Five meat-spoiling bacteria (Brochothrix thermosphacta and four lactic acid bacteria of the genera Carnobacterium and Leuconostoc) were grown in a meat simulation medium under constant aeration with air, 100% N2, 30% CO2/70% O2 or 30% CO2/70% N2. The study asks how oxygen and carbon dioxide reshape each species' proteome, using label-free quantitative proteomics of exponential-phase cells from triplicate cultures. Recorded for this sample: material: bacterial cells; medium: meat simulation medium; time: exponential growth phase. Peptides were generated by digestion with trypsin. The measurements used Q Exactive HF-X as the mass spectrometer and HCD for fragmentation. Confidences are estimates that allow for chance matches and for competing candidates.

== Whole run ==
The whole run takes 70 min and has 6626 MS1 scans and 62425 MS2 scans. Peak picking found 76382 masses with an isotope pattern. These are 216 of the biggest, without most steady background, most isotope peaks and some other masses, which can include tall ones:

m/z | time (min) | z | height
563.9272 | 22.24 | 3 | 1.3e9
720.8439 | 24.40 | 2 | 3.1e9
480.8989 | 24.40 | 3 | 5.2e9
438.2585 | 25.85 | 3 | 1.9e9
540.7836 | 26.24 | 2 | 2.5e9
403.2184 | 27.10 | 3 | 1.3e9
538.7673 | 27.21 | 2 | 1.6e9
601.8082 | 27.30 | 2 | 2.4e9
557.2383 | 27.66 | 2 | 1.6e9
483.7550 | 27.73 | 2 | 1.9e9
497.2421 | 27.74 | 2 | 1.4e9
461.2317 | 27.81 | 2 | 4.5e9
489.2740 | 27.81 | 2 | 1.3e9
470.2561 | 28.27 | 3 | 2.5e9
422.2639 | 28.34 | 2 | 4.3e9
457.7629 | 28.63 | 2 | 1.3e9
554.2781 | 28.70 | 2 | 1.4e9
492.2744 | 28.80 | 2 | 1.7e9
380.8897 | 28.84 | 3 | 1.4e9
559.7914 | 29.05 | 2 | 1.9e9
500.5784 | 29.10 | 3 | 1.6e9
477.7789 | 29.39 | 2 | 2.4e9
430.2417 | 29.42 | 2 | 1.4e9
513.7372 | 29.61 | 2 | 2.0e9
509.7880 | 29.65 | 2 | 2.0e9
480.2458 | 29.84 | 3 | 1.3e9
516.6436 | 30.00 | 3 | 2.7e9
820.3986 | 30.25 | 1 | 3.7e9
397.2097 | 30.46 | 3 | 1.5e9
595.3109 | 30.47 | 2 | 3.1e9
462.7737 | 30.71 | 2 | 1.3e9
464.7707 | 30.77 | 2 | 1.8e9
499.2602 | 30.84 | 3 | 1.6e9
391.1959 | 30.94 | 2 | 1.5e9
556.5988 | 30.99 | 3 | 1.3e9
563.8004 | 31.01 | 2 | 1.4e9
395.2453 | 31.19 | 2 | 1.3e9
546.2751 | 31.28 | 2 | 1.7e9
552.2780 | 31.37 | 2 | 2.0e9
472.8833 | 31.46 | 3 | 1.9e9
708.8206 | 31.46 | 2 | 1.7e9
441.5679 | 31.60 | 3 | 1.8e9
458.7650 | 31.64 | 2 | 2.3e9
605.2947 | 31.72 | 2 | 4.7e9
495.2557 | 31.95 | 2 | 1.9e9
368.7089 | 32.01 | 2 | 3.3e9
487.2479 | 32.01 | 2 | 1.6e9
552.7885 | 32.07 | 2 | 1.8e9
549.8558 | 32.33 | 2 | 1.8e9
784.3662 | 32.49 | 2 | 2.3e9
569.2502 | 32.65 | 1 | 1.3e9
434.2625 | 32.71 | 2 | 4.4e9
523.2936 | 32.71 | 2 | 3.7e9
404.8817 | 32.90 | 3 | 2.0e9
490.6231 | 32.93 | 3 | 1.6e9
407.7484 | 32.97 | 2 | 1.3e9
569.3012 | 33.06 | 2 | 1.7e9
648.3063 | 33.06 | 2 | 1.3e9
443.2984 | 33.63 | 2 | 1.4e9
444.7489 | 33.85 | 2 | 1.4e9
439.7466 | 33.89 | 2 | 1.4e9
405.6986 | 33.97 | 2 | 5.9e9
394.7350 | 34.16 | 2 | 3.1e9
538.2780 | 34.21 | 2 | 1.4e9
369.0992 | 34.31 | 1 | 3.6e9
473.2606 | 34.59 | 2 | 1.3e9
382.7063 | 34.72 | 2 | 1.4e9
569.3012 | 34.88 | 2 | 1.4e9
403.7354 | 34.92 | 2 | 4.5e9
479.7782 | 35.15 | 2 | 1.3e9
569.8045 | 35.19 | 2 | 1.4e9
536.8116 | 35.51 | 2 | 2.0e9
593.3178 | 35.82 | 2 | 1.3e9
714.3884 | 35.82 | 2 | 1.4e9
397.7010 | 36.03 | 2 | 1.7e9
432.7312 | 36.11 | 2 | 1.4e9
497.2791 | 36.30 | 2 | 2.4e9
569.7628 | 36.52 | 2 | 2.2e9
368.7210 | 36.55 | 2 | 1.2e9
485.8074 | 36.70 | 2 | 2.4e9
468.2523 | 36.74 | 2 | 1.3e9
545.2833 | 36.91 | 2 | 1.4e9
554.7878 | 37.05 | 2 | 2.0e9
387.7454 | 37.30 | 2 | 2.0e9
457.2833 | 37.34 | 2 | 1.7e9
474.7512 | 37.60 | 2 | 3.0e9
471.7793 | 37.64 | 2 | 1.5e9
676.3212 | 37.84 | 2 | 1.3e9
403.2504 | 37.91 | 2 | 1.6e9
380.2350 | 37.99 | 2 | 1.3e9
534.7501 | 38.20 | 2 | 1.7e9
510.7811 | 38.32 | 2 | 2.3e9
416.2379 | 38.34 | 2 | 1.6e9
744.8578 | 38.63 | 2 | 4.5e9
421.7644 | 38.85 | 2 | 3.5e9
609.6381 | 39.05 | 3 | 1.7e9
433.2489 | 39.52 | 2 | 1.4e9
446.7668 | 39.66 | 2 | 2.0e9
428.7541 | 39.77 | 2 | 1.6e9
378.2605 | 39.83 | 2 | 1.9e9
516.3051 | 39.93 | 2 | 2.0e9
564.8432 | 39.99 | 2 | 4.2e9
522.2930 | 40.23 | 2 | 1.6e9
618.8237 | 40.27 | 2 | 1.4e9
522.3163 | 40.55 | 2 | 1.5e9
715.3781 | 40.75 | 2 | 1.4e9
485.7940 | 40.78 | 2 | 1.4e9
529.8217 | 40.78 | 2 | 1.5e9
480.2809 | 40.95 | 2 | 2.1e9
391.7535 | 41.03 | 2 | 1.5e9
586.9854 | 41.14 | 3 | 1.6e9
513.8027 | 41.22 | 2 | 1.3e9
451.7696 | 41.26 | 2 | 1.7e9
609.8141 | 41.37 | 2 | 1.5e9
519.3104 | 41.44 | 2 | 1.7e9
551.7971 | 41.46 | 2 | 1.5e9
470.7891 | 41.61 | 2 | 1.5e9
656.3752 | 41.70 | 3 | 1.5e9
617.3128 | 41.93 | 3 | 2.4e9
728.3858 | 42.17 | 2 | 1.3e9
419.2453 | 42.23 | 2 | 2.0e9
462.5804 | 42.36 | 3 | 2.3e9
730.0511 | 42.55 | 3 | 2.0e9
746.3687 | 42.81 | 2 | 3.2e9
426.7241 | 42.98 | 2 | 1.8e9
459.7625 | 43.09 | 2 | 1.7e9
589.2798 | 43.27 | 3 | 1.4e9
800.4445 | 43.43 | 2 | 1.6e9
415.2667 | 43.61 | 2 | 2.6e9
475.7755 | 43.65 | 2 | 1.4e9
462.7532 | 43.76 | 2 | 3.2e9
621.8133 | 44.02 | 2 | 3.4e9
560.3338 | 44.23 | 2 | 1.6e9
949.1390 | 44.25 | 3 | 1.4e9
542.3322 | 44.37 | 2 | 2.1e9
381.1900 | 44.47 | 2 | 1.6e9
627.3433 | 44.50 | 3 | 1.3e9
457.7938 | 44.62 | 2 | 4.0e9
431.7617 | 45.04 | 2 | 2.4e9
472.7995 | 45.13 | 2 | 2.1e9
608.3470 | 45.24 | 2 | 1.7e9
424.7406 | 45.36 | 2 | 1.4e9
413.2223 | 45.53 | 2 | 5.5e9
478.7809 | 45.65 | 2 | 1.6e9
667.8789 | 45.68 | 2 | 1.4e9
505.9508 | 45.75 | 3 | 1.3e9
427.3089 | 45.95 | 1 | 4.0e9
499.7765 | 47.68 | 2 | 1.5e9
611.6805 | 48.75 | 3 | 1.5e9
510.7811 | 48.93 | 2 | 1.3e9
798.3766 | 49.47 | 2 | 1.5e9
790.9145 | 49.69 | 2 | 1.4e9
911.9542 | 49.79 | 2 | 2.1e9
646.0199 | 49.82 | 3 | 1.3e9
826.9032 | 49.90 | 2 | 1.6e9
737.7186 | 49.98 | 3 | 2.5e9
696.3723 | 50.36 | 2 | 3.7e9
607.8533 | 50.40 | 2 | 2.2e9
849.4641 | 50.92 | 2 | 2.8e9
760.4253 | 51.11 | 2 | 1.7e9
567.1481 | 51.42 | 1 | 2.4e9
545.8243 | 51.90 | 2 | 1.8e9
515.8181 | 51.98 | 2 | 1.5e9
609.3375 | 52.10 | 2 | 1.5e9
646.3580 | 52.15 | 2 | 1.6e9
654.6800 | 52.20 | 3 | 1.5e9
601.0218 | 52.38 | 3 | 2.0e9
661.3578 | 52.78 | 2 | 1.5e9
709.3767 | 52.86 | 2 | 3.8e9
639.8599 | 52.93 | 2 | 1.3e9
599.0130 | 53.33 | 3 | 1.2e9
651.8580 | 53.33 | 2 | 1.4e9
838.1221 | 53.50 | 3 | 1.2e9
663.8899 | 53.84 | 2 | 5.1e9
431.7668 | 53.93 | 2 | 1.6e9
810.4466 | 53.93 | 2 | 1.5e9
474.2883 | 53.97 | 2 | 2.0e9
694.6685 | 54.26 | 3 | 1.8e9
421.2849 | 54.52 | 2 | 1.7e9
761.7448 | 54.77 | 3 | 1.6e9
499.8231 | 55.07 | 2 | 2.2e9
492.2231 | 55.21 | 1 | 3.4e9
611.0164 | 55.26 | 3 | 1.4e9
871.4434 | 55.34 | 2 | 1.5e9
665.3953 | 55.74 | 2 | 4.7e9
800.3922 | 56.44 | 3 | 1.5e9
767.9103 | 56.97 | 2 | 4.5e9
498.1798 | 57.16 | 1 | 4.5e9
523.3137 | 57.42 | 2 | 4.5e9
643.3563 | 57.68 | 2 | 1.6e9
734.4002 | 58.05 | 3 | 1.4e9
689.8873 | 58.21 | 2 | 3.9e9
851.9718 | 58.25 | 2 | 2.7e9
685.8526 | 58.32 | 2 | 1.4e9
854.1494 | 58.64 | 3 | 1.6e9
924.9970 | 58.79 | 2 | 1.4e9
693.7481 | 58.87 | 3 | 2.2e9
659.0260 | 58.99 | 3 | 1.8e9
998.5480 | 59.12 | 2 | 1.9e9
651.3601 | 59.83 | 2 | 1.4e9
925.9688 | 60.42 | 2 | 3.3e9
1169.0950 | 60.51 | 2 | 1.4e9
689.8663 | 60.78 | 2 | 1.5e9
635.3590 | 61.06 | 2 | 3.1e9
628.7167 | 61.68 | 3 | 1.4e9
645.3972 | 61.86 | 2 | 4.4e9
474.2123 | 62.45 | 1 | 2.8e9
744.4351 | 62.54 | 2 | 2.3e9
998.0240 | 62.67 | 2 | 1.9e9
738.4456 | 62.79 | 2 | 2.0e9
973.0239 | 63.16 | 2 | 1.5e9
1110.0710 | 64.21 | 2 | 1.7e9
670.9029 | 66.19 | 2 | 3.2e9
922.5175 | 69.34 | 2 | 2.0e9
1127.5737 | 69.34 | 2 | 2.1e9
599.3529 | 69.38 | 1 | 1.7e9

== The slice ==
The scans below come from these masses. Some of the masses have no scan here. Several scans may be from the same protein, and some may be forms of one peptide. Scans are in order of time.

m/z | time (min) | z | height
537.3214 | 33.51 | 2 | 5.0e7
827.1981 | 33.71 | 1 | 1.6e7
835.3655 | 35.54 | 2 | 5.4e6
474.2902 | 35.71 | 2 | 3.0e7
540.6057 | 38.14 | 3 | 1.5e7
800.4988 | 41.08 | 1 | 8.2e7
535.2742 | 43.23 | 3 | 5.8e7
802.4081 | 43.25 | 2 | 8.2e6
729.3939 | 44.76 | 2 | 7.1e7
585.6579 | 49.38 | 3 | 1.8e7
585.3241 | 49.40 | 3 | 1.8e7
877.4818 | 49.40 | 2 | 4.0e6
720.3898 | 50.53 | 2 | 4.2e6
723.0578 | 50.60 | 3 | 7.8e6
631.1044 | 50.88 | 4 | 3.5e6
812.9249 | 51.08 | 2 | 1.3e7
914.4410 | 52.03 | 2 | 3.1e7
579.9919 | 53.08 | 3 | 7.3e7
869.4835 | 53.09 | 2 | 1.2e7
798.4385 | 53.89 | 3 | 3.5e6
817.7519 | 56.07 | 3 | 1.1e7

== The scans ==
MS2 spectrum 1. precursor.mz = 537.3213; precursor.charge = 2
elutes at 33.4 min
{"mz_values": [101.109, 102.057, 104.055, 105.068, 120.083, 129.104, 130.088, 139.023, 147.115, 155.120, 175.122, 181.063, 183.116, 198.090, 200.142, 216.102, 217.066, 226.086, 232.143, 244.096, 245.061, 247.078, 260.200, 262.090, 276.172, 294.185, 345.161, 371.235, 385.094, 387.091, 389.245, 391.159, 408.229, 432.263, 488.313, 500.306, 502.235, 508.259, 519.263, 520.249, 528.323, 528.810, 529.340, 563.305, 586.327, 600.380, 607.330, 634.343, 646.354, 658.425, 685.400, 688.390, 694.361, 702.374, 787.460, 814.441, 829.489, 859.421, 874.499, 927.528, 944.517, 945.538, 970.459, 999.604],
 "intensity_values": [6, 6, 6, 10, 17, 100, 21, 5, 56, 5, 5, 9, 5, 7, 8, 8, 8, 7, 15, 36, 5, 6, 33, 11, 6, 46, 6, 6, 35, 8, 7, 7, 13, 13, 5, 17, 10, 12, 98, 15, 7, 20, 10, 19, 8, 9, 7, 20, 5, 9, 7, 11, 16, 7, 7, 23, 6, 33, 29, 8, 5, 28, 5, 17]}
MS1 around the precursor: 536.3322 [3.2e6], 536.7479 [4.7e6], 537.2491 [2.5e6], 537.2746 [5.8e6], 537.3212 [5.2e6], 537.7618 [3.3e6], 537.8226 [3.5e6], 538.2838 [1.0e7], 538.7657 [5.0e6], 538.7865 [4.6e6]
Ions assigned: 129.104 y1-H2O, 147.115 y1, 260.200 y2, 874.499 y8, 945.538 y9, 814.441 b8, 130.088 y1-NH3, 528.810 p-NH3^2, 658.425 y6, 200.142 b2, 586.327 b6, 927.528 b9, 685.400 b7, 389.245 y3, 787.460 y7, 371.235 y3-H2O, 102.057 immonium E, 101.109 a1, 183.116 b2-NH3, 488.313 y4
Best candidate: KASEGIVEIK
Estimated confidence: confident, 99%
Source protein: Proline--tRNA ligase (proS, A0AAW9JR97)
Probably co-isolated: MDTQAPLTAK (2+), giving 247.078 b2, 529.340 y5, 600.380 y6, 829.489 y8, 944.517 y9

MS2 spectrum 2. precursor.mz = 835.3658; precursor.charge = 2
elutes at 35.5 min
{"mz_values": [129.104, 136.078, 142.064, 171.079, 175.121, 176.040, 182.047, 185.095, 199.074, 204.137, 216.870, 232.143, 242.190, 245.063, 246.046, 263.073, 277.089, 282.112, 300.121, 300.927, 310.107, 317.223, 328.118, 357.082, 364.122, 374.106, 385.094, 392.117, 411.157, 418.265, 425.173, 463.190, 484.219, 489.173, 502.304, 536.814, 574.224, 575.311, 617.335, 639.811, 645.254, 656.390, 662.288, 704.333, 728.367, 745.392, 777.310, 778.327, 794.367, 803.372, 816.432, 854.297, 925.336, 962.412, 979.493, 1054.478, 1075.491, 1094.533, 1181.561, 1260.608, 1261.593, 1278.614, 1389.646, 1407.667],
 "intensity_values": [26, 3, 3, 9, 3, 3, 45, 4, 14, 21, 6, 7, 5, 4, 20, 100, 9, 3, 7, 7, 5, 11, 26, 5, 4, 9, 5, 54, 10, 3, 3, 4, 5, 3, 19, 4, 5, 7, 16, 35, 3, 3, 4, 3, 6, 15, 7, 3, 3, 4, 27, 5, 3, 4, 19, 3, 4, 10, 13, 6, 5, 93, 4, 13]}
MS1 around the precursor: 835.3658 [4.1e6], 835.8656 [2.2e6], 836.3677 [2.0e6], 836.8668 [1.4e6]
Ions assigned: -
Best candidate: no peptide assigned

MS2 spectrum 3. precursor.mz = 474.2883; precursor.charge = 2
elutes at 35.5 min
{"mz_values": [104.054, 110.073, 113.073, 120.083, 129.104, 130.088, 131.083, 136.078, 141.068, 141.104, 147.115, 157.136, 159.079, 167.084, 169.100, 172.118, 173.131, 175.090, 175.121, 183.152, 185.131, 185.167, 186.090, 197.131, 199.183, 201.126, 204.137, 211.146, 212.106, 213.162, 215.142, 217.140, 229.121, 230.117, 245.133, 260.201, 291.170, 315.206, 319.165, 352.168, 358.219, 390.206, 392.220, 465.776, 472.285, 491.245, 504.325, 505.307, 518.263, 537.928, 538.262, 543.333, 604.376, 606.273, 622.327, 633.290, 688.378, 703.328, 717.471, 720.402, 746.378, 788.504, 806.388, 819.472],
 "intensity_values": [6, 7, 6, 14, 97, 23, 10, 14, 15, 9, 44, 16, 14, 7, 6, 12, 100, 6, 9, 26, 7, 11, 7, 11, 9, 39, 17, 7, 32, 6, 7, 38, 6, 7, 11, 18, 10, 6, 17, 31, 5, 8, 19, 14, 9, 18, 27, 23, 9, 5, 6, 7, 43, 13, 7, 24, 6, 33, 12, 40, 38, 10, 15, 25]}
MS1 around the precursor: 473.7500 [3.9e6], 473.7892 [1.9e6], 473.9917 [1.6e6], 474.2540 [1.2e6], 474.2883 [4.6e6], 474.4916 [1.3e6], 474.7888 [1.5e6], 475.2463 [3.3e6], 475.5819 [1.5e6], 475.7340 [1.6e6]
Ions assigned: 129.104 y1-H2O, 147.115 y1, 720.402 y6, 504.325 y4, 819.472 y7, 130.088 y1-NH3, 260.201 y2, 465.776 p-NH3^2, 120.083 immonium F, 211.146 b2-NH3, 315.206 b3, 688.378 b6, 358.219 int(PFL)
Best candidate: KVSEPFLK
Estimated confidence: probable, 95%
Source protein: Signal peptidase I (lepB, A0AAW9KBJ4)
Probably co-isolated: GTAIVITSGK (2+), giving 159.079 b2, 204.137 y2, 230.117 b3, 291.170 y3, 392.220 y4, 505.307 y5, 604.376 y6, 788.504 y8

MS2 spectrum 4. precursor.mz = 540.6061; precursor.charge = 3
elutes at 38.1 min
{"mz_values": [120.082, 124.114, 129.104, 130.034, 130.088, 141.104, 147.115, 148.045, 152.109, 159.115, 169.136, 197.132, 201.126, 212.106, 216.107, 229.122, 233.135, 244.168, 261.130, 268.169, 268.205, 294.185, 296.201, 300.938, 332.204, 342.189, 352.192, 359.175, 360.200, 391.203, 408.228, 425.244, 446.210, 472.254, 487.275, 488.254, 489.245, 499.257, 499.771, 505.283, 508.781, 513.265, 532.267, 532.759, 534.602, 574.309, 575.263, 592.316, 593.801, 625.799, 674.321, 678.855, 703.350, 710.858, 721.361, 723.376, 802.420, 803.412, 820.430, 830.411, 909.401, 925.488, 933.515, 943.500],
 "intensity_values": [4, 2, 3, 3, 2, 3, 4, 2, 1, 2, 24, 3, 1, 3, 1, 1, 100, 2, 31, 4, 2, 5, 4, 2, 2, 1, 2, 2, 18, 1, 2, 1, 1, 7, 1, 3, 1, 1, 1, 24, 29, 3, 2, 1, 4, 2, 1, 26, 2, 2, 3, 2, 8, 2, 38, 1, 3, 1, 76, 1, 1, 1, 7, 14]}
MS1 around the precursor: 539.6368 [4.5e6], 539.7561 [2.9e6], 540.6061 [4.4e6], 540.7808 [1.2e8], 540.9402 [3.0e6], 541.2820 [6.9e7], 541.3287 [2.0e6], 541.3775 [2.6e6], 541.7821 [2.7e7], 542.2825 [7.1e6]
Ions assigned: 534.602 p-H2O^3, 574.309 y4, 625.799 y10^2, 352.192 b4-H2O, 710.858 y12^2
Best candidate: QAGLSVLM(+15.99)DDRNER
Estimated confidence: possible, 60%
Source protein: Proline--tRNA ligase (proS, A0AAW9JR97), if the peptide is right

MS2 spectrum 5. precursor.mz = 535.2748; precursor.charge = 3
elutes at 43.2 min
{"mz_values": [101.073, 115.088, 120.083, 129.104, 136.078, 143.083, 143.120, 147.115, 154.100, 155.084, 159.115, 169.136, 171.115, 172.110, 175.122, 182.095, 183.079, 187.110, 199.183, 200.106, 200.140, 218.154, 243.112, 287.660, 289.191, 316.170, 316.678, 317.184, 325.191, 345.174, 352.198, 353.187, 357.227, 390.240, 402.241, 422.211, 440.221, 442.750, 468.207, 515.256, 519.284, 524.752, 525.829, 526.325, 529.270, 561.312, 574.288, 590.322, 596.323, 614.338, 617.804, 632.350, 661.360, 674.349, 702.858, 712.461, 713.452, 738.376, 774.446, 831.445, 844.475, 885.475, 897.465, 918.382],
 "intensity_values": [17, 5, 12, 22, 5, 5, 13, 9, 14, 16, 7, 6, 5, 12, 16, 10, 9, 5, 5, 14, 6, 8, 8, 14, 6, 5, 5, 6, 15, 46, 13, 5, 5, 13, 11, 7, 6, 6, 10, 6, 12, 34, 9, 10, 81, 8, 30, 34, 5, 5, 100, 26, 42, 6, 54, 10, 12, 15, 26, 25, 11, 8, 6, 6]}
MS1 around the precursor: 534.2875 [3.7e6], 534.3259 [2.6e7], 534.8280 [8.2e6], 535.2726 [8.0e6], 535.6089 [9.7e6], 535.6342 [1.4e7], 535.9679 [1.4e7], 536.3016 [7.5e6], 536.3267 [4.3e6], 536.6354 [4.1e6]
Ions assigned: 617.804 y10^2, 529.270 p-H2O^3, 702.858 y12^2, 345.174 y5^2, 524.752 y8^2, 574.288 y9^2, 101.073 a1, 175.122 y1, 738.376 y13^2, 200.106 b2, 287.660 y4^2, 143.120 int(GL-CO), 172.110 a2, 182.095 b2-H2O, 468.207 y7^2, 183.079 b2-NH3, 159.115 int(SV-CO), 440.221 b5-NH3, 897.465 b9-H2O, 674.349 y11^2, 918.382 y7-NH3, 171.115 int(GL), 187.110 int(SV), 353.187 b4-NH3
Best candidate: QAGLSVLMDDRNER
Estimated confidence: confident, 99%
Source protein: Proline--tRNA ligase (proS, A0AAW9JR97)
Probably co-isolated: KSTPFAAQLAAETAAK (3+), giving 147.115 y1, 218.154 y2, 289.191 y3, 317.184 b3, 390.240 y4, 519.284 y5, 561.312 b5, 590.322 y6, 632.350 b6, 661.360 y7, 774.446 y8, 831.445 b8

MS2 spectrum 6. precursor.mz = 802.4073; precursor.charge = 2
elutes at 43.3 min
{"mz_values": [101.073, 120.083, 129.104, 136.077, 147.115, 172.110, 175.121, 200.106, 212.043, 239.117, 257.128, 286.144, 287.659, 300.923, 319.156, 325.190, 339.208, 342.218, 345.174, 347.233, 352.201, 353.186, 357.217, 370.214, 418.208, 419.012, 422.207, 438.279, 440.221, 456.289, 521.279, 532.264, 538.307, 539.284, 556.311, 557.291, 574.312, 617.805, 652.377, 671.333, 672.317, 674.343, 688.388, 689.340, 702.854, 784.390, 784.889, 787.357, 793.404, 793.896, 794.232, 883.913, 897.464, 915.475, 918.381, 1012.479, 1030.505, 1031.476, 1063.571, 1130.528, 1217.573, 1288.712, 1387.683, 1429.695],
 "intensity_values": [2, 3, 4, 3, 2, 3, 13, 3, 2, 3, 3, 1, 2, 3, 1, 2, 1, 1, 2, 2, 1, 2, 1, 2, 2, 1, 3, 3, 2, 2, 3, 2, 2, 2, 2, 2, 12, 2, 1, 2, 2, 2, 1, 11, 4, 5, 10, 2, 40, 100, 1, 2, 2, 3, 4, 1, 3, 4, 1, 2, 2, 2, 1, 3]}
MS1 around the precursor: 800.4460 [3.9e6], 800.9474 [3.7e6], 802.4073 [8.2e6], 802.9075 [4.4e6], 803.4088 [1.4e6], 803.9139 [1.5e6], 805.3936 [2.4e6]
Same neutral mass as scan 5, at another charge and at about the same time. Shared peaks include scan 5's b2, y1, y10^2, y11^2 and y12^2.
Ions assigned: 793.896 p-NH3^2, 793.404 p-H2O^2, 175.121 y1, 574.312 y4, 689.340 y5, 702.854 y12^2, 918.381 y7-NH3, 1031.476 y8-NH3, 1030.505 b10, 200.106 b2, 1429.695 b13, 257.128 b3, 915.475 b9, 239.117 b3-H2O, 172.110 a2, 418.208 y3, 538.307 b6-H2O, 671.333 y5-H2O, 370.214 b4, 672.317 y5-NH3, 1130.528 y9-NH3, 617.805 y10^2, 1217.573 y10-NH3, 557.291 y4-NH3, 353.186 b4-NH3, 897.464 b9-H2O, 440.221 b5-NH3, 556.311 b6, 674.343 y11^2, 539.284 b6-NH3, 101.073 a1, 652.377 b7-NH3, 342.218 a4, 1012.479 b10-H2O, 357.217 int(GLSV), 1387.683 y12-NH3, 352.201 b4-H2O
Best candidate: QAGLSVLMDDRNER
Estimated confidence: confident, 99%
Source protein: Proline--tRNA ligase (proS, A0AAW9JR97)

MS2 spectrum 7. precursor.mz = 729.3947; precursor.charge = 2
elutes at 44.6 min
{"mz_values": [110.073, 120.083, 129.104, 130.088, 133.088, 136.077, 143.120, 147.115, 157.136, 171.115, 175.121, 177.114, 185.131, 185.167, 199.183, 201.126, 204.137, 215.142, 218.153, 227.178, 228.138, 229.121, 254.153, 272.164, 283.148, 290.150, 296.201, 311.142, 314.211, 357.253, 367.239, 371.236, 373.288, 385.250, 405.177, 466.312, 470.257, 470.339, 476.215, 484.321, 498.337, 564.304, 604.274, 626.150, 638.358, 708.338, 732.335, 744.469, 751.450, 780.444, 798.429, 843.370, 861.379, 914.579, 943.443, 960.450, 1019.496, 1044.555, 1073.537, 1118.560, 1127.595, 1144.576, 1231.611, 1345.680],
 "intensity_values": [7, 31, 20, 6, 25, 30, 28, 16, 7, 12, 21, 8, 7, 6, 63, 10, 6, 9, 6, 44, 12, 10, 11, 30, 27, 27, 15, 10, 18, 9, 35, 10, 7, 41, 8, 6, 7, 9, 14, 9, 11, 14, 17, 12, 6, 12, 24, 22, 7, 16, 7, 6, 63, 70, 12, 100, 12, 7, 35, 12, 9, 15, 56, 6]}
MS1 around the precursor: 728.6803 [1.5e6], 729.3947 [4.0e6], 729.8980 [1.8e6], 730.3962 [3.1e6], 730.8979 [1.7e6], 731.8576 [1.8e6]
Ions assigned: 960.450 y8, 861.379 y7, 199.183 a2, 1231.611 y11, 227.178 b2, 385.250 b4, 367.239 b4-H2O, 1073.537 y9, 272.164 int(LSA), 290.150 y2, 732.335 y6, 175.121 y1, 314.211 b3, 604.274 y5, 1144.576 y10, 296.201 b3-H2O, 476.215 y4, 254.153 int(LSA-H2O), 498.337 b5, 229.121 int(VE), 201.126 int(LS), 371.236 int(SAIV), 470.339 a5, 357.253 a4, 405.177 y3, 185.131 int(AI), 157.136 int(AI-CO), 843.370 y7-H2O
Best candidate: LLSAIVEQQADDR
Estimated confidence: confident, 99%
Source protein: Proline--tRNA ligase (proS, A0AAW9JR97)

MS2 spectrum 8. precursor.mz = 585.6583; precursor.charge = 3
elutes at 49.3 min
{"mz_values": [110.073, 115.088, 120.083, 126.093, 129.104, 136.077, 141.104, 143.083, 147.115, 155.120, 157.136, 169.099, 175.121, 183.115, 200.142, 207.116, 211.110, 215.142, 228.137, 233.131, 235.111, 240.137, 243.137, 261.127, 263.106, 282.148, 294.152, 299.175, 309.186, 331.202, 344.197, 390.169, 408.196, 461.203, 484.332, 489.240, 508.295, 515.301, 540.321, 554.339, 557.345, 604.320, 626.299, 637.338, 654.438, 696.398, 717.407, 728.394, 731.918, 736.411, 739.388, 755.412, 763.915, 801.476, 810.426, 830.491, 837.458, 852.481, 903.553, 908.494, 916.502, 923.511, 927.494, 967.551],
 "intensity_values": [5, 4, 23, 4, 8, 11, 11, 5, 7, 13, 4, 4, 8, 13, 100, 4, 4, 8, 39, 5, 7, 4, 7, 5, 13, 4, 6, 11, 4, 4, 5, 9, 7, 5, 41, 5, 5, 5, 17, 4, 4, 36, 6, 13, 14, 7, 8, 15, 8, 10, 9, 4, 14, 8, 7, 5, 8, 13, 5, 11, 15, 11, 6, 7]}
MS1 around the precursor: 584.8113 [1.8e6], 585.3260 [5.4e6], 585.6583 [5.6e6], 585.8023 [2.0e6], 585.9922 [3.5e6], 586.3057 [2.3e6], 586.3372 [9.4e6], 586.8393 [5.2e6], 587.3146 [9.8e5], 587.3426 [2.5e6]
Ions assigned: 200.142 a2, 228.137 b2, 604.320 y5, 540.321 y5-CH4SO, 728.394 y12^2, 763.915 y13^2, 299.175 b3, 136.077 immonium Y, 141.104 int(AP-CO), 739.388 int(PYEVHL), 390.169 int(PYE), 731.918 y13-CH4SO^2, 129.104 y1-H2O, 717.407 y6, 967.551 y8, 408.196 y3, 696.398 y12-CH4SO^2, 147.115 y1, 626.299 int(PYEVH), 294.152 y2, 261.127 int(PY), 489.240 int(PYEV), 830.491 y7, 903.553 y8-CH4SO, 110.073 immonium H, 233.131 int(PY-CO), 344.197 y3-CH4SO, 211.110 b2-NH3, 169.099 int(AP), 282.148 b3-NH3
Best candidate: NIAPYEVHLIPVNM(+15.99)K as its M+1 isotope
Estimated confidence: confident, 99%
Source protein: Proline--tRNA ligase (proS, A0AAW9JR97)

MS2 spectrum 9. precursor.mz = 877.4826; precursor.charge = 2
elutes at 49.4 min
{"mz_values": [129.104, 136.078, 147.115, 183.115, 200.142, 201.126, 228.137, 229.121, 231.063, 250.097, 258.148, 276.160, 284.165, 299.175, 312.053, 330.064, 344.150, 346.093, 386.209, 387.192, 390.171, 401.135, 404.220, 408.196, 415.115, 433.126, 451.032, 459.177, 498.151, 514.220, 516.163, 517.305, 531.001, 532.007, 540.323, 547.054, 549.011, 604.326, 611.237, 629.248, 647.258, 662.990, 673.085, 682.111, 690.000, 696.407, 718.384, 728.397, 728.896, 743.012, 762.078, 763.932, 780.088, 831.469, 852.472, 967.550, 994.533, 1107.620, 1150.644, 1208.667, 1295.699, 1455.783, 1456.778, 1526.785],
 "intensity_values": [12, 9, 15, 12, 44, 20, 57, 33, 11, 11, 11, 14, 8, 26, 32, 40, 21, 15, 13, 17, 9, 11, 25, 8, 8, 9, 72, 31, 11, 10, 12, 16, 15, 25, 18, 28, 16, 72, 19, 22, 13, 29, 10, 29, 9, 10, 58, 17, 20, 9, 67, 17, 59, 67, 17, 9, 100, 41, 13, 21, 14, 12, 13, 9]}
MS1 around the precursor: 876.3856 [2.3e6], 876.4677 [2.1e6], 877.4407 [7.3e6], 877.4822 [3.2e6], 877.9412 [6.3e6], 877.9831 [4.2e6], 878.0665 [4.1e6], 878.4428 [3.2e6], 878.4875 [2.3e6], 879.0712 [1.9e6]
Ions assigned: 604.326 y5, 228.137 b2, 200.142 a2, 299.175 b3, 728.896 y12^2+i, 540.323 y5-CH4SO, 728.397 y12^2, 147.115 y1, 1150.644 b10, 1456.778 y12+i, 1455.783 y12, 129.104 y1-H2O, 967.550 y8, 136.078 immonium Y, 408.196 y3
Best candidate: NIAPYEVHLIPVNM(+15.99)K
Estimated confidence: probable, 90%
Source protein: Proline--tRNA ligase (proS, A0AAW9JR97)
Probably co-isolated: LDDDSTLYLNSLQEK (2+), giving 229.121 b2, 276.160 y2, 344.150 b3, 404.220 y3, 459.177 b4, 517.305 y4, 647.258 b6, 718.384 y6, 831.469 y7, 994.533 y8, 1107.620 y9, 1208.667 y10, 1295.699 y11

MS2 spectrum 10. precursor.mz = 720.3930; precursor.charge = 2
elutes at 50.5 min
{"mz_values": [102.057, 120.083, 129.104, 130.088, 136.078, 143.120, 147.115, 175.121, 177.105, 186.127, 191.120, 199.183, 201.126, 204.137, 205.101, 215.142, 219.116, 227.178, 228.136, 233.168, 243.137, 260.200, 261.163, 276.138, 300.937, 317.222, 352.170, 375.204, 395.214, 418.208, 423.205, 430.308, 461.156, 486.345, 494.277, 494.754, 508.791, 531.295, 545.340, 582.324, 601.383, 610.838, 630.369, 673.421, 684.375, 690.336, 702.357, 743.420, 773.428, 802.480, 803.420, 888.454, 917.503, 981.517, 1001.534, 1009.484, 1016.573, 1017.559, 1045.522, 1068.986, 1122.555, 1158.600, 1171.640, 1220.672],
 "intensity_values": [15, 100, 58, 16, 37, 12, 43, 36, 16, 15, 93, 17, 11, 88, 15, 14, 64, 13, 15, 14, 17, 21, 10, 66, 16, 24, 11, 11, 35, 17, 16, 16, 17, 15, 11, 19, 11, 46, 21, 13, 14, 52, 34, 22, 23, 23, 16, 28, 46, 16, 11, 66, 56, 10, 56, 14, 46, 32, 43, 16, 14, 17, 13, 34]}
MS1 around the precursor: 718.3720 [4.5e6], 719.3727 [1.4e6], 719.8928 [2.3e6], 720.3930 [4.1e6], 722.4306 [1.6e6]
Ions assigned: 120.083 immonium F, 191.120 a2, 204.137 y2, 276.138 b3, 219.116 b2, 129.104 y1-H2O, 917.503 y8, 610.838 y11^2, 1016.573 y9, 147.115 y1, 395.214 a4, 1220.672 y11, 317.222 y3, 684.375 y12^2, 673.421 y6, 545.340 y5, 199.183 int(II-CO), 802.480 y7, 423.205 b4, 177.105 int(FG-CO), 130.088 y1-NH3, 430.308 y4, 102.057 immonium E, 186.127 y2-H2O, 205.101 int(FG), 1122.555 b10, 1009.484 b9, 227.178 int(II), 582.324 y10^2, 508.791 y9^2, 352.170 int(FGF)
Best candidate: AFGFVDEKDIIGK as its M+1 isotope
Estimated confidence: confident, 99%
Source protein: Signal peptidase I (lepB, A0AAW9KBJ4)

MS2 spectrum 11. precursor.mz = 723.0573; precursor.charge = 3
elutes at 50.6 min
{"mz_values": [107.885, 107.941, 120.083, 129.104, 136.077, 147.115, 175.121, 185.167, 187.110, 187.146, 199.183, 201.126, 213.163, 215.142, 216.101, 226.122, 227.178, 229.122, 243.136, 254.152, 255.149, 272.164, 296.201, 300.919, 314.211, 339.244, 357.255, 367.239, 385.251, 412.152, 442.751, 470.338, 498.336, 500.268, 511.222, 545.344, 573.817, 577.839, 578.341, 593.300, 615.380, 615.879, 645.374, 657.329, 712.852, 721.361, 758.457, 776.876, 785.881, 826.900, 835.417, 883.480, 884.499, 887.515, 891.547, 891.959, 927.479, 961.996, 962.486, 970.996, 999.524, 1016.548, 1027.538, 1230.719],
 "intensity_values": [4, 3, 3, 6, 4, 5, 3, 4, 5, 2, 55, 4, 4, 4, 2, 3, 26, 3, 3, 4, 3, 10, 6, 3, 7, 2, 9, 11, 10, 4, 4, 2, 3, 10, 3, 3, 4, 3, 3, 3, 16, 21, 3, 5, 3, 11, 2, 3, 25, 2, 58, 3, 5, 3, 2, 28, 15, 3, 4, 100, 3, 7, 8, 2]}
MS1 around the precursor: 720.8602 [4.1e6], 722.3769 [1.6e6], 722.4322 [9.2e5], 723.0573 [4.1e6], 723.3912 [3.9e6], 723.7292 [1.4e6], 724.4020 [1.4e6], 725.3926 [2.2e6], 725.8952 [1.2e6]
Relative to scan 7, this peptide measures about 709.38 Da heavier. Shared peaks include scan 7's b2, b3, b4, b5 and y1. Shifted by that mass: scan 7's y2 to 999.524 (y8 here).
Ions assigned: 970.996 y17^2, 835.417 y14^2, 199.183 a2, 891.959 y15^2, 227.178 b2, 785.881 y13^2, 927.479 y16^2, 721.361 y12^2, 367.239 b4-H2O, 385.251 b4, 272.164 int(LSA), 500.268 y8^2, 357.255 a4, 1027.538 y18^2, 314.211 b3, 296.201 b3-H2O, 657.329 y11^2, 884.499 y7, 254.152 int(LSA-H2O), 962.486 y17-NH3^2, 201.126 int(LS), 185.167 int(IV-CO), 213.163 int(IV), 442.751 y7^2, 175.121 y1, 229.122 int(VE), 712.852 y12-NH3^2, 999.524 y8, 776.876 y13-H2O^2, 961.996 y17-H2O^2, 498.336 b5, 593.300 y10^2, 255.149 y2-NH3, 826.900 y14-NH3^2, 470.338 a5
Best candidate: LLSAIVEQQADDRGVNWPR
Estimated confidence: confident, 99%
Source protein: Proline--tRNA ligase (proS, A0AAW9JR97)

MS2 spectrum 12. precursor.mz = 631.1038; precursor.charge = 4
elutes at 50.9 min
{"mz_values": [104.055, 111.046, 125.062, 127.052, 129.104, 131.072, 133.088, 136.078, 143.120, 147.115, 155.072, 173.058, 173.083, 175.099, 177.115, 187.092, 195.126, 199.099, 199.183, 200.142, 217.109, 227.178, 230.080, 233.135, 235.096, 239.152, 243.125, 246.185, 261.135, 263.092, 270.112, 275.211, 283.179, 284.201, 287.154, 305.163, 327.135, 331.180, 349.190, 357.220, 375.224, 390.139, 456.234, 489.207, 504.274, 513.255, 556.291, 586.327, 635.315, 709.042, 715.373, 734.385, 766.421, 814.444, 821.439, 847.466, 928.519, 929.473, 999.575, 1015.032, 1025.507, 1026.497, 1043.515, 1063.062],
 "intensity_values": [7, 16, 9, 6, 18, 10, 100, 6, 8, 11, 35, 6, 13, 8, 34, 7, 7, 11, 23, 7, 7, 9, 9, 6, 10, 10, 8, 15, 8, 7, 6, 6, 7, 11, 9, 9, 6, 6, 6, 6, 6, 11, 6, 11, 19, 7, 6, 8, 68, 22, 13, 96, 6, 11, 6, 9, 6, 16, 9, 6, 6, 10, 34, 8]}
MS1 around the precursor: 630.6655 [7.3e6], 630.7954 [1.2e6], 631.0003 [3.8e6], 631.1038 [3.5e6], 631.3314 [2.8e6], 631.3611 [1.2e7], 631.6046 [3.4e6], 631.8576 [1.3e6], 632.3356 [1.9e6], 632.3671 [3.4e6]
Ions assigned: 199.183 a2, 709.042 y18^3, 129.104 y1-H2O, 147.115 y1, 284.201 b3, 227.178 b2, 586.327 y5-NH3, 1063.062 y18^2, 275.211 y2, 136.078 immonium Y, 766.421 y6, 821.439 y13^2
Best candidate: IIGLPGDTIVYKEDQLYVNDKK
Estimated confidence: probable, 90%
Source protein: Signal peptidase I (lepB, A0AAW9KBJ4)
Probably co-isolated: GDTAKIEVDNIVMEEVK (3+), giving 173.058 b2, 246.185 y2, 504.274 y4, 635.315 y5, 715.373 b7, 734.385 y6, 814.444 b8, 847.466 y7, 929.473 b9, 1043.515 b10

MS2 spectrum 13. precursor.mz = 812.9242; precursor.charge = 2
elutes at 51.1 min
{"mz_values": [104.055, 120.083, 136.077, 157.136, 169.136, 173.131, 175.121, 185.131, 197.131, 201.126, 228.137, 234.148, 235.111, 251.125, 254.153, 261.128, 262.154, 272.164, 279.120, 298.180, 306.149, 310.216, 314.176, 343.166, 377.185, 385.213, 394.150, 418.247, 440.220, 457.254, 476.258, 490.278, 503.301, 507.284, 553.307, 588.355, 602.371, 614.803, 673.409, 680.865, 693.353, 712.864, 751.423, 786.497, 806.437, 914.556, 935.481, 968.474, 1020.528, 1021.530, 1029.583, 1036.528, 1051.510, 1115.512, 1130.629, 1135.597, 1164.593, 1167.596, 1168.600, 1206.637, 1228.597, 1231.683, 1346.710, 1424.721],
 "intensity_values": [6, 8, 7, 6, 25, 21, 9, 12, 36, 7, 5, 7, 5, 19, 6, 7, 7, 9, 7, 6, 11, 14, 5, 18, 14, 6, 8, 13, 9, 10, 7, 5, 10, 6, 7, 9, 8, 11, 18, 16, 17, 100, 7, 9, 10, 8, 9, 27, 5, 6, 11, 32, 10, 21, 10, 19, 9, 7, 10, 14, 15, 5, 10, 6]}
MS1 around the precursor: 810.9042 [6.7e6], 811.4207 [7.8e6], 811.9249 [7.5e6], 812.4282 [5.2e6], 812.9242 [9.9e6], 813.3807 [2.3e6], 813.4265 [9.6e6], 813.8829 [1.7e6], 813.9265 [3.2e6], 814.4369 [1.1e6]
Ions assigned: 712.864 y13^2, 968.474 y9, 173.131 a2, 1115.512 y10, 680.865 y13-CH4SO^2, 1228.597 y11, 310.216 int(IPV), 418.247 y4, 614.803 y11^2, 457.254 int(PVIM(+15.99)), 1051.510 y10-CH4SO, 175.121 y1, 1164.593 y11-CH4SO, 588.355 y6, 201.126 b2, 262.154 y2, 136.077 immonium Y, 751.423 y7, 104.055 immonium M, 1424.721 y13, 298.180 b3, 228.137 int(GIG)
Best candidate: SIPVIM(+15.99)GC(+57.02)YGIGVSR
Estimated confidence: confident, 99%
Source protein: Proline--tRNA ligase (proS, A0AAW9JR97)
Probably co-isolated: MFDTTDQLAVNTIR (2+), giving 279.120 b2, 394.150 b3, 503.301 y4, 602.371 y5, 673.409 y6, 786.497 y7, 914.556 y8, 1029.583 y9, 1130.629 y10, 1231.683 y11, 1346.710 y12

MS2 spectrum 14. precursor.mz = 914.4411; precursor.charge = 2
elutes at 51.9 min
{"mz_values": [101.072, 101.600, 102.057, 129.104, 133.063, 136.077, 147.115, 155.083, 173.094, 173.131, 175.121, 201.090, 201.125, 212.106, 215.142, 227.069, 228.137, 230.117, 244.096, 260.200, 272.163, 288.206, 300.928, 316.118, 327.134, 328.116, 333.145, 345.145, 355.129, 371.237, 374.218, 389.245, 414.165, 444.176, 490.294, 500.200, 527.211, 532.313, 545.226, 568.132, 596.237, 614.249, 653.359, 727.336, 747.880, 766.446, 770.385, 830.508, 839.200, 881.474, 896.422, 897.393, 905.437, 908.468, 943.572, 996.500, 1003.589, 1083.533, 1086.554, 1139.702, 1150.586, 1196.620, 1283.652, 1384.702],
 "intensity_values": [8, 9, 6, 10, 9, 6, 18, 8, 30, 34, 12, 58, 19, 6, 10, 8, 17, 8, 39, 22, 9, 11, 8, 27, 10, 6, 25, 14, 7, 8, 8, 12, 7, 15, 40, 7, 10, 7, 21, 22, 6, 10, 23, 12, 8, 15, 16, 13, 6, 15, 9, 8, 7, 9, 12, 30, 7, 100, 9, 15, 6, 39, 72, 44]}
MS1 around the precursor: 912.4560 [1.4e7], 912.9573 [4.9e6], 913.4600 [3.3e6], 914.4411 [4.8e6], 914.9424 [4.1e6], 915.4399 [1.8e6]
Ions assigned: 1083.533 y9, 1283.652 y11, 201.090 b2, 1384.702 y12, 490.294 y4, 244.096 int(DQ), 1196.620 y10, 173.131 int(SL-CO), 173.094 a2, 996.500 y8, 316.118 b3, 653.359 y5, 260.200 y2, 545.226 b5, 201.125 int(SL), 147.115 y1, 444.176 b4, 881.474 y7, 766.446 y6, 345.145 int(DQT), 389.245 y3, 727.336 b7-H2O, 327.134 int(DQT-H2O), 527.211 b5-H2O, 129.104 y1-H2O, 614.249 b6-H2O, 230.117 int(QT), 747.880 y13-H2O^2, 371.237 y3-H2O, 101.072 immonium Q, 905.437 p-H2O^2, 102.057 immonium E, 136.077 immonium Y, 212.106 int(QT-H2O)
Best candidate: AEDQTSLSDDLYTELK
Estimated confidence: confident, 99%
Source protein: Proline--tRNA ligase (proS, A0AAW9JR97)

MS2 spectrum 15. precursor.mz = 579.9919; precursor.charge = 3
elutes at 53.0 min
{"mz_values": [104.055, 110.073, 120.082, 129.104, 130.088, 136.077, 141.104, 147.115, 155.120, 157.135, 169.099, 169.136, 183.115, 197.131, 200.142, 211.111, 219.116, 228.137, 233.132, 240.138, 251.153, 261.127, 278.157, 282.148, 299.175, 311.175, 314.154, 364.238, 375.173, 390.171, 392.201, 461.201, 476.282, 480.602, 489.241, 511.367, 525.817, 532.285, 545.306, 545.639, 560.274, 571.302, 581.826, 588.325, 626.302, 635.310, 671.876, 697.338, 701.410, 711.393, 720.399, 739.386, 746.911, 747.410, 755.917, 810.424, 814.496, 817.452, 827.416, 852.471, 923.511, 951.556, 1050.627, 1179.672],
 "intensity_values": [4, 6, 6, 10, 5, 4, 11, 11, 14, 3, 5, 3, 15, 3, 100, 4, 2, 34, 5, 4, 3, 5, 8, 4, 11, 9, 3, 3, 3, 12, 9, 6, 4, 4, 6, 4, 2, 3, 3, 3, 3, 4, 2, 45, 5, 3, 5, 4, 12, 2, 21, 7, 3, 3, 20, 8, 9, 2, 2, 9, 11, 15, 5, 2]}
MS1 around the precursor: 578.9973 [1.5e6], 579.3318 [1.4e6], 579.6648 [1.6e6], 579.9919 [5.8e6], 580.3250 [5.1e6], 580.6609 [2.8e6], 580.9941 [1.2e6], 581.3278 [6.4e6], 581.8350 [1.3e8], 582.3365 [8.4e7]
Relative to scan 9, this peptide measures about 16.00 Da lighter. Shared peaks include scan 9's b2, b3 and y1. Shifted by that mass, divided by the ion's charge: that scan's y3 to 392.201, y5 to 588.325, y8 to 951.556, y12^2 to 720.399.
Ions assigned: 200.142 a2, 588.325 y5, 228.137 b2, 720.399 y12^2, 755.917 y13^2, 951.556 y8, 701.410 y6, 390.171 int(PYE), 141.104 int(AP-CO), 147.115 y1, 299.175 b3, 129.104 y1-H2O, 814.496 y7, 392.201 y3, 311.175 int(PVN), 278.157 y2, 739.386 int(PYEVHL), 489.241 int(PYEV), 110.073 immonium H, 626.302 int(PYEVH), 261.127 y2-NH3, 130.088 y1-NH3, 671.876 y11^2, 169.099 int(AP), 1050.627 y9, 480.602 y12^3, 136.077 immonium Y, 211.111 b2-NH3, 282.148 b3-NH3, 476.282 y8^2, 104.055 immonium M, 571.302 y5-NH3, 747.410 y13-NH3^2, 251.153 int(HL), 746.911 y13-H2O^2, 375.173 y3-NH3, 169.136 int(PV-CO), 364.238 int(HLI), 197.131 int(PV), 581.826 y10-NH3^2, 711.393 y12-H2O^2, 1179.672 y10, 525.817 y9^2
Best candidate: NIAPYEVHLIPVNMK
Estimated confidence: confident, 99%
Source protein: Proline--tRNA ligase (proS, A0AAW9JR97)

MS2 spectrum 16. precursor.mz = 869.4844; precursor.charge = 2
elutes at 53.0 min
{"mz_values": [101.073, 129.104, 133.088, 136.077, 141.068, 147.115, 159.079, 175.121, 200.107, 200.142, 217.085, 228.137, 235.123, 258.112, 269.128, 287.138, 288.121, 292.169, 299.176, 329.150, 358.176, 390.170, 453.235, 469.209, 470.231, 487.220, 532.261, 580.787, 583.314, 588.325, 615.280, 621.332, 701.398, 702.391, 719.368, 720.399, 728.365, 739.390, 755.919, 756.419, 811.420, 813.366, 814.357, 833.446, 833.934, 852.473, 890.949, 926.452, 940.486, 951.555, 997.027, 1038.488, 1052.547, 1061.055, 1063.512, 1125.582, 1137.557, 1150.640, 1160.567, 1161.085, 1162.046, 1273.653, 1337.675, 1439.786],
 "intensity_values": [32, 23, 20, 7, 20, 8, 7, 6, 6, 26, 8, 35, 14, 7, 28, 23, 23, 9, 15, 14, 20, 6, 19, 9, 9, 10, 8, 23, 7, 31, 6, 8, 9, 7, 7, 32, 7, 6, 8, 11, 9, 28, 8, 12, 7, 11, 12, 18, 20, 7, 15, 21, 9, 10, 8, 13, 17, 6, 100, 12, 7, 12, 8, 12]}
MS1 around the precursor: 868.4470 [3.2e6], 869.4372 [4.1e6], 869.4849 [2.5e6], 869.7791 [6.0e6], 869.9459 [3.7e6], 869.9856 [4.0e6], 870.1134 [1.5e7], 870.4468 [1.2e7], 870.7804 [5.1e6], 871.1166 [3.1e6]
The same neutral mass as scan 15, in a different charge state and at about the same time. Shared peaks include scan 15's b2, b3, y1, y5, y8, y12^2 and y13^2.
Ions assigned: 228.137 b2, 720.399 y12^2, 588.325 y5, 200.142 a2, 129.104 y1-H2O, 299.176 b3, 1439.786 y12, 756.419 y13^2+i, 147.115 y1, 755.919 y13^2, 136.077 immonium Y, 951.555 y8, 739.390 int(PYEVHL), 1150.640 b10, 390.170 int(PYE)
Best candidate: NIAPYEVHLIPVNMK
Estimated confidence: probable, 90%
Source protein: Proline--tRNA ligase (proS, A0AAW9JR97)
Probably co-isolated: GTQAEQIVDTYKIPHISTGDMFR (3+), giving 159.079 b2, 175.121 y1, 287.138 b3, 358.176 b4, 453.235 y3, 487.220 b5, 615.280 b6, 728.365 b7, 813.366 y7, 926.452 y8, 1063.512 y9, 1160.567 y10, 1273.653 y11

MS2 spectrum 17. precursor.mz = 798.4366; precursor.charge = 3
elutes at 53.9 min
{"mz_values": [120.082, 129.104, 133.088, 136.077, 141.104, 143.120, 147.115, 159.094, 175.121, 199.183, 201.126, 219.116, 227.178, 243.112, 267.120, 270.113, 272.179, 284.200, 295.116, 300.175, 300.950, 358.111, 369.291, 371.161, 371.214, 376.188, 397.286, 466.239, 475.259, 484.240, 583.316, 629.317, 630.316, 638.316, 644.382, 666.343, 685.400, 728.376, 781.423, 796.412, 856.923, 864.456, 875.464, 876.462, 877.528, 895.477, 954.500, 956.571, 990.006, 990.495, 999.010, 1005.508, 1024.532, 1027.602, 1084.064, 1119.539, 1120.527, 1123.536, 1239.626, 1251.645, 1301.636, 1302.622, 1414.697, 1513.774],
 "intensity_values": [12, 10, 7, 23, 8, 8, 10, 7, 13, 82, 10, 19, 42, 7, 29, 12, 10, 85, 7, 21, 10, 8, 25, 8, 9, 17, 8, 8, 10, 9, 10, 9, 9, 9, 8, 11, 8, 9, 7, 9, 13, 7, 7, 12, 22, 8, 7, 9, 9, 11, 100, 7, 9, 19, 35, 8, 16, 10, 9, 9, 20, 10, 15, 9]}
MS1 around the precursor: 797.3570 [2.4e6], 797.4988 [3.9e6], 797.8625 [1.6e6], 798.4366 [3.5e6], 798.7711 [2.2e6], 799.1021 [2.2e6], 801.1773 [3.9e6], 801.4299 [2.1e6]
Against scan 12, this peptide measures about 128.10 Da lighter. The peaks in common include scan 12's b2, b3 and y1. Moved by the same mass, divided by the ion's charge: scan 12's y6 to 638.316 (y5 here), y18^2 to 999.010 (y17^2 here).
Ions assigned: 999.010 y17^2, 284.200 b3, 199.183 a2, 227.178 b2, 1084.064 y19^2, 369.291 a4, 136.077 immonium Y, 376.188 y3, 1414.697 y11, 270.113 int(PGD), 990.495 y17-NH3^2, 147.115 y1, 475.259 y4, 129.104 y1-H2O, 1123.536 y9, 583.316 int(PGDTIV), 638.316 y5, 990.006 y17-H2O^2, 1251.645 y10, 1513.774 y12, 397.286 b4, 371.161 int(PGDT), 864.456 y14^2
Best candidate: IIGLPGDTIVYKEDQLYVNDK
Estimated confidence: confident, 99%
Source protein: Signal peptidase I (lepB, A0AAW9KBJ4)

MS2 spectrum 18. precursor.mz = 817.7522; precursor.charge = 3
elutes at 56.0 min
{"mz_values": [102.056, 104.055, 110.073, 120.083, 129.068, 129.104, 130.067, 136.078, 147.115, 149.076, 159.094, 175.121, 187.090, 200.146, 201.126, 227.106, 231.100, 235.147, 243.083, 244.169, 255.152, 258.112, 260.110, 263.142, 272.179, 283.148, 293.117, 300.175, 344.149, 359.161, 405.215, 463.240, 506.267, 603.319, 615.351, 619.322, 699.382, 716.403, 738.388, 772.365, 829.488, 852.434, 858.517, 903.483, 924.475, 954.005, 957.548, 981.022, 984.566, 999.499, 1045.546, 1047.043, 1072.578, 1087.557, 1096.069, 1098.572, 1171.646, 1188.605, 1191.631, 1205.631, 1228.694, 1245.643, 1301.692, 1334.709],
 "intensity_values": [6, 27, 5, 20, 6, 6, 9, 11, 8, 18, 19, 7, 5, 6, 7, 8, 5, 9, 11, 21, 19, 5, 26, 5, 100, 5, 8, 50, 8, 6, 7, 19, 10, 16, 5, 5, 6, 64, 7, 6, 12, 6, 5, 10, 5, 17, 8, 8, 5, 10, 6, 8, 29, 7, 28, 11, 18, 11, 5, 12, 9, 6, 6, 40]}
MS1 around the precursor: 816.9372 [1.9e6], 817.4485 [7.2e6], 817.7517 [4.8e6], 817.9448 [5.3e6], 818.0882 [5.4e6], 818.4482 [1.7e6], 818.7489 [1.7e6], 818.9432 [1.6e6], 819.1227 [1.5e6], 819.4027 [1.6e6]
Ions assigned: 244.169 y2, 120.083 immonium F, 159.094 immonium W, 954.005 y17^2, 903.483 y16^2, 1047.043 y18^2, 147.115 y1, 129.068 b2, 129.104 y1-H2O, 359.161 b4, 102.056 immonium E, 858.517 y8, 258.112 b3
Best candidate: AGETWTSDFDLEQLTGTNKIPK
Estimated confidence: probable, 90%
Source protein: Signal peptidase I (lepB, A0AAW9KBJ4)
Probably co-isolated: WIYVDQLPLTSNGK (2+), giving 300.175 b2, 405.215 y4, 463.240 b3, 506.267 y5, 716.403 y7, 829.488 y8, 957.548 y9, 1072.578 y10, 1171.646 y11, 1334.709 y12

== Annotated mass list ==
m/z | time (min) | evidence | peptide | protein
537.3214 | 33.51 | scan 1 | KASEGIVEIK | proS
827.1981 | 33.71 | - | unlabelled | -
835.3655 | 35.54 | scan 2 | unlabelled | -
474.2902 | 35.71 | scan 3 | KVSEPFLK | lepB
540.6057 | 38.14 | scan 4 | QAGLSVLM(+15.99)DDRNER (uncertain) | proS, if the peptide is right
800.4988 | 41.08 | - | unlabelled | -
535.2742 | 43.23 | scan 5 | QAGLSVLMDDRNER | proS
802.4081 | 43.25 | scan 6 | QAGLSVLMDDRNER | proS
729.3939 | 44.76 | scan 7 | LLSAIVEQQADDR | proS
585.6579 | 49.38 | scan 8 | NIAPYEVHLIPVNM(+15.99)K as its M+1 isotope | proS
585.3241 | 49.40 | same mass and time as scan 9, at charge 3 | NIAPYEVHLIPVNM(+15.99)K | proS
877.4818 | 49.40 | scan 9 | NIAPYEVHLIPVNM(+15.99)K | proS
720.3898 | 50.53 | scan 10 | AFGFVDEKDIIGK as its M+1 isotope | lepB
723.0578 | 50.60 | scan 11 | LLSAIVEQQADDRGVNWPR | proS
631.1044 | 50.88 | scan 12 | IIGLPGDTIVYKEDQLYVNDKK | lepB
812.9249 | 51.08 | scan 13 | SIPVIM(+15.99)GC(+57.02)YGIGVSR | proS
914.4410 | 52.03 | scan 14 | AEDQTSLSDDLYTELK | proS
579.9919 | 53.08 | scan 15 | NIAPYEVHLIPVNMK | proS
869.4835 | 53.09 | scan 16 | NIAPYEVHLIPVNMK | proS
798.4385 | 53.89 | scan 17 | IIGLPGDTIVYKEDQLYVNDK | lepB
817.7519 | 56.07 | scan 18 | AGETWTSDFDLEQLTGTNKIPK | lepB

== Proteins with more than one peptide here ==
- Scans 1, 5, 6, 7, 8, 9, 11, 13, 14, 15 and 16: 7 peptides of Proline--tRNA ligase (proS, A0AAW9JR97). These scans cover residues 433-511 and 533-542 of its 568 residues. Scan 4 may belong here too.
- Scans 3, 10, 12, 17 and 18: 5 peptides of Signal peptidase I (lepB, A0AAW9KBJ4). These scans cover residues 80-108, 115-136 and 154-166 of its 181 residues.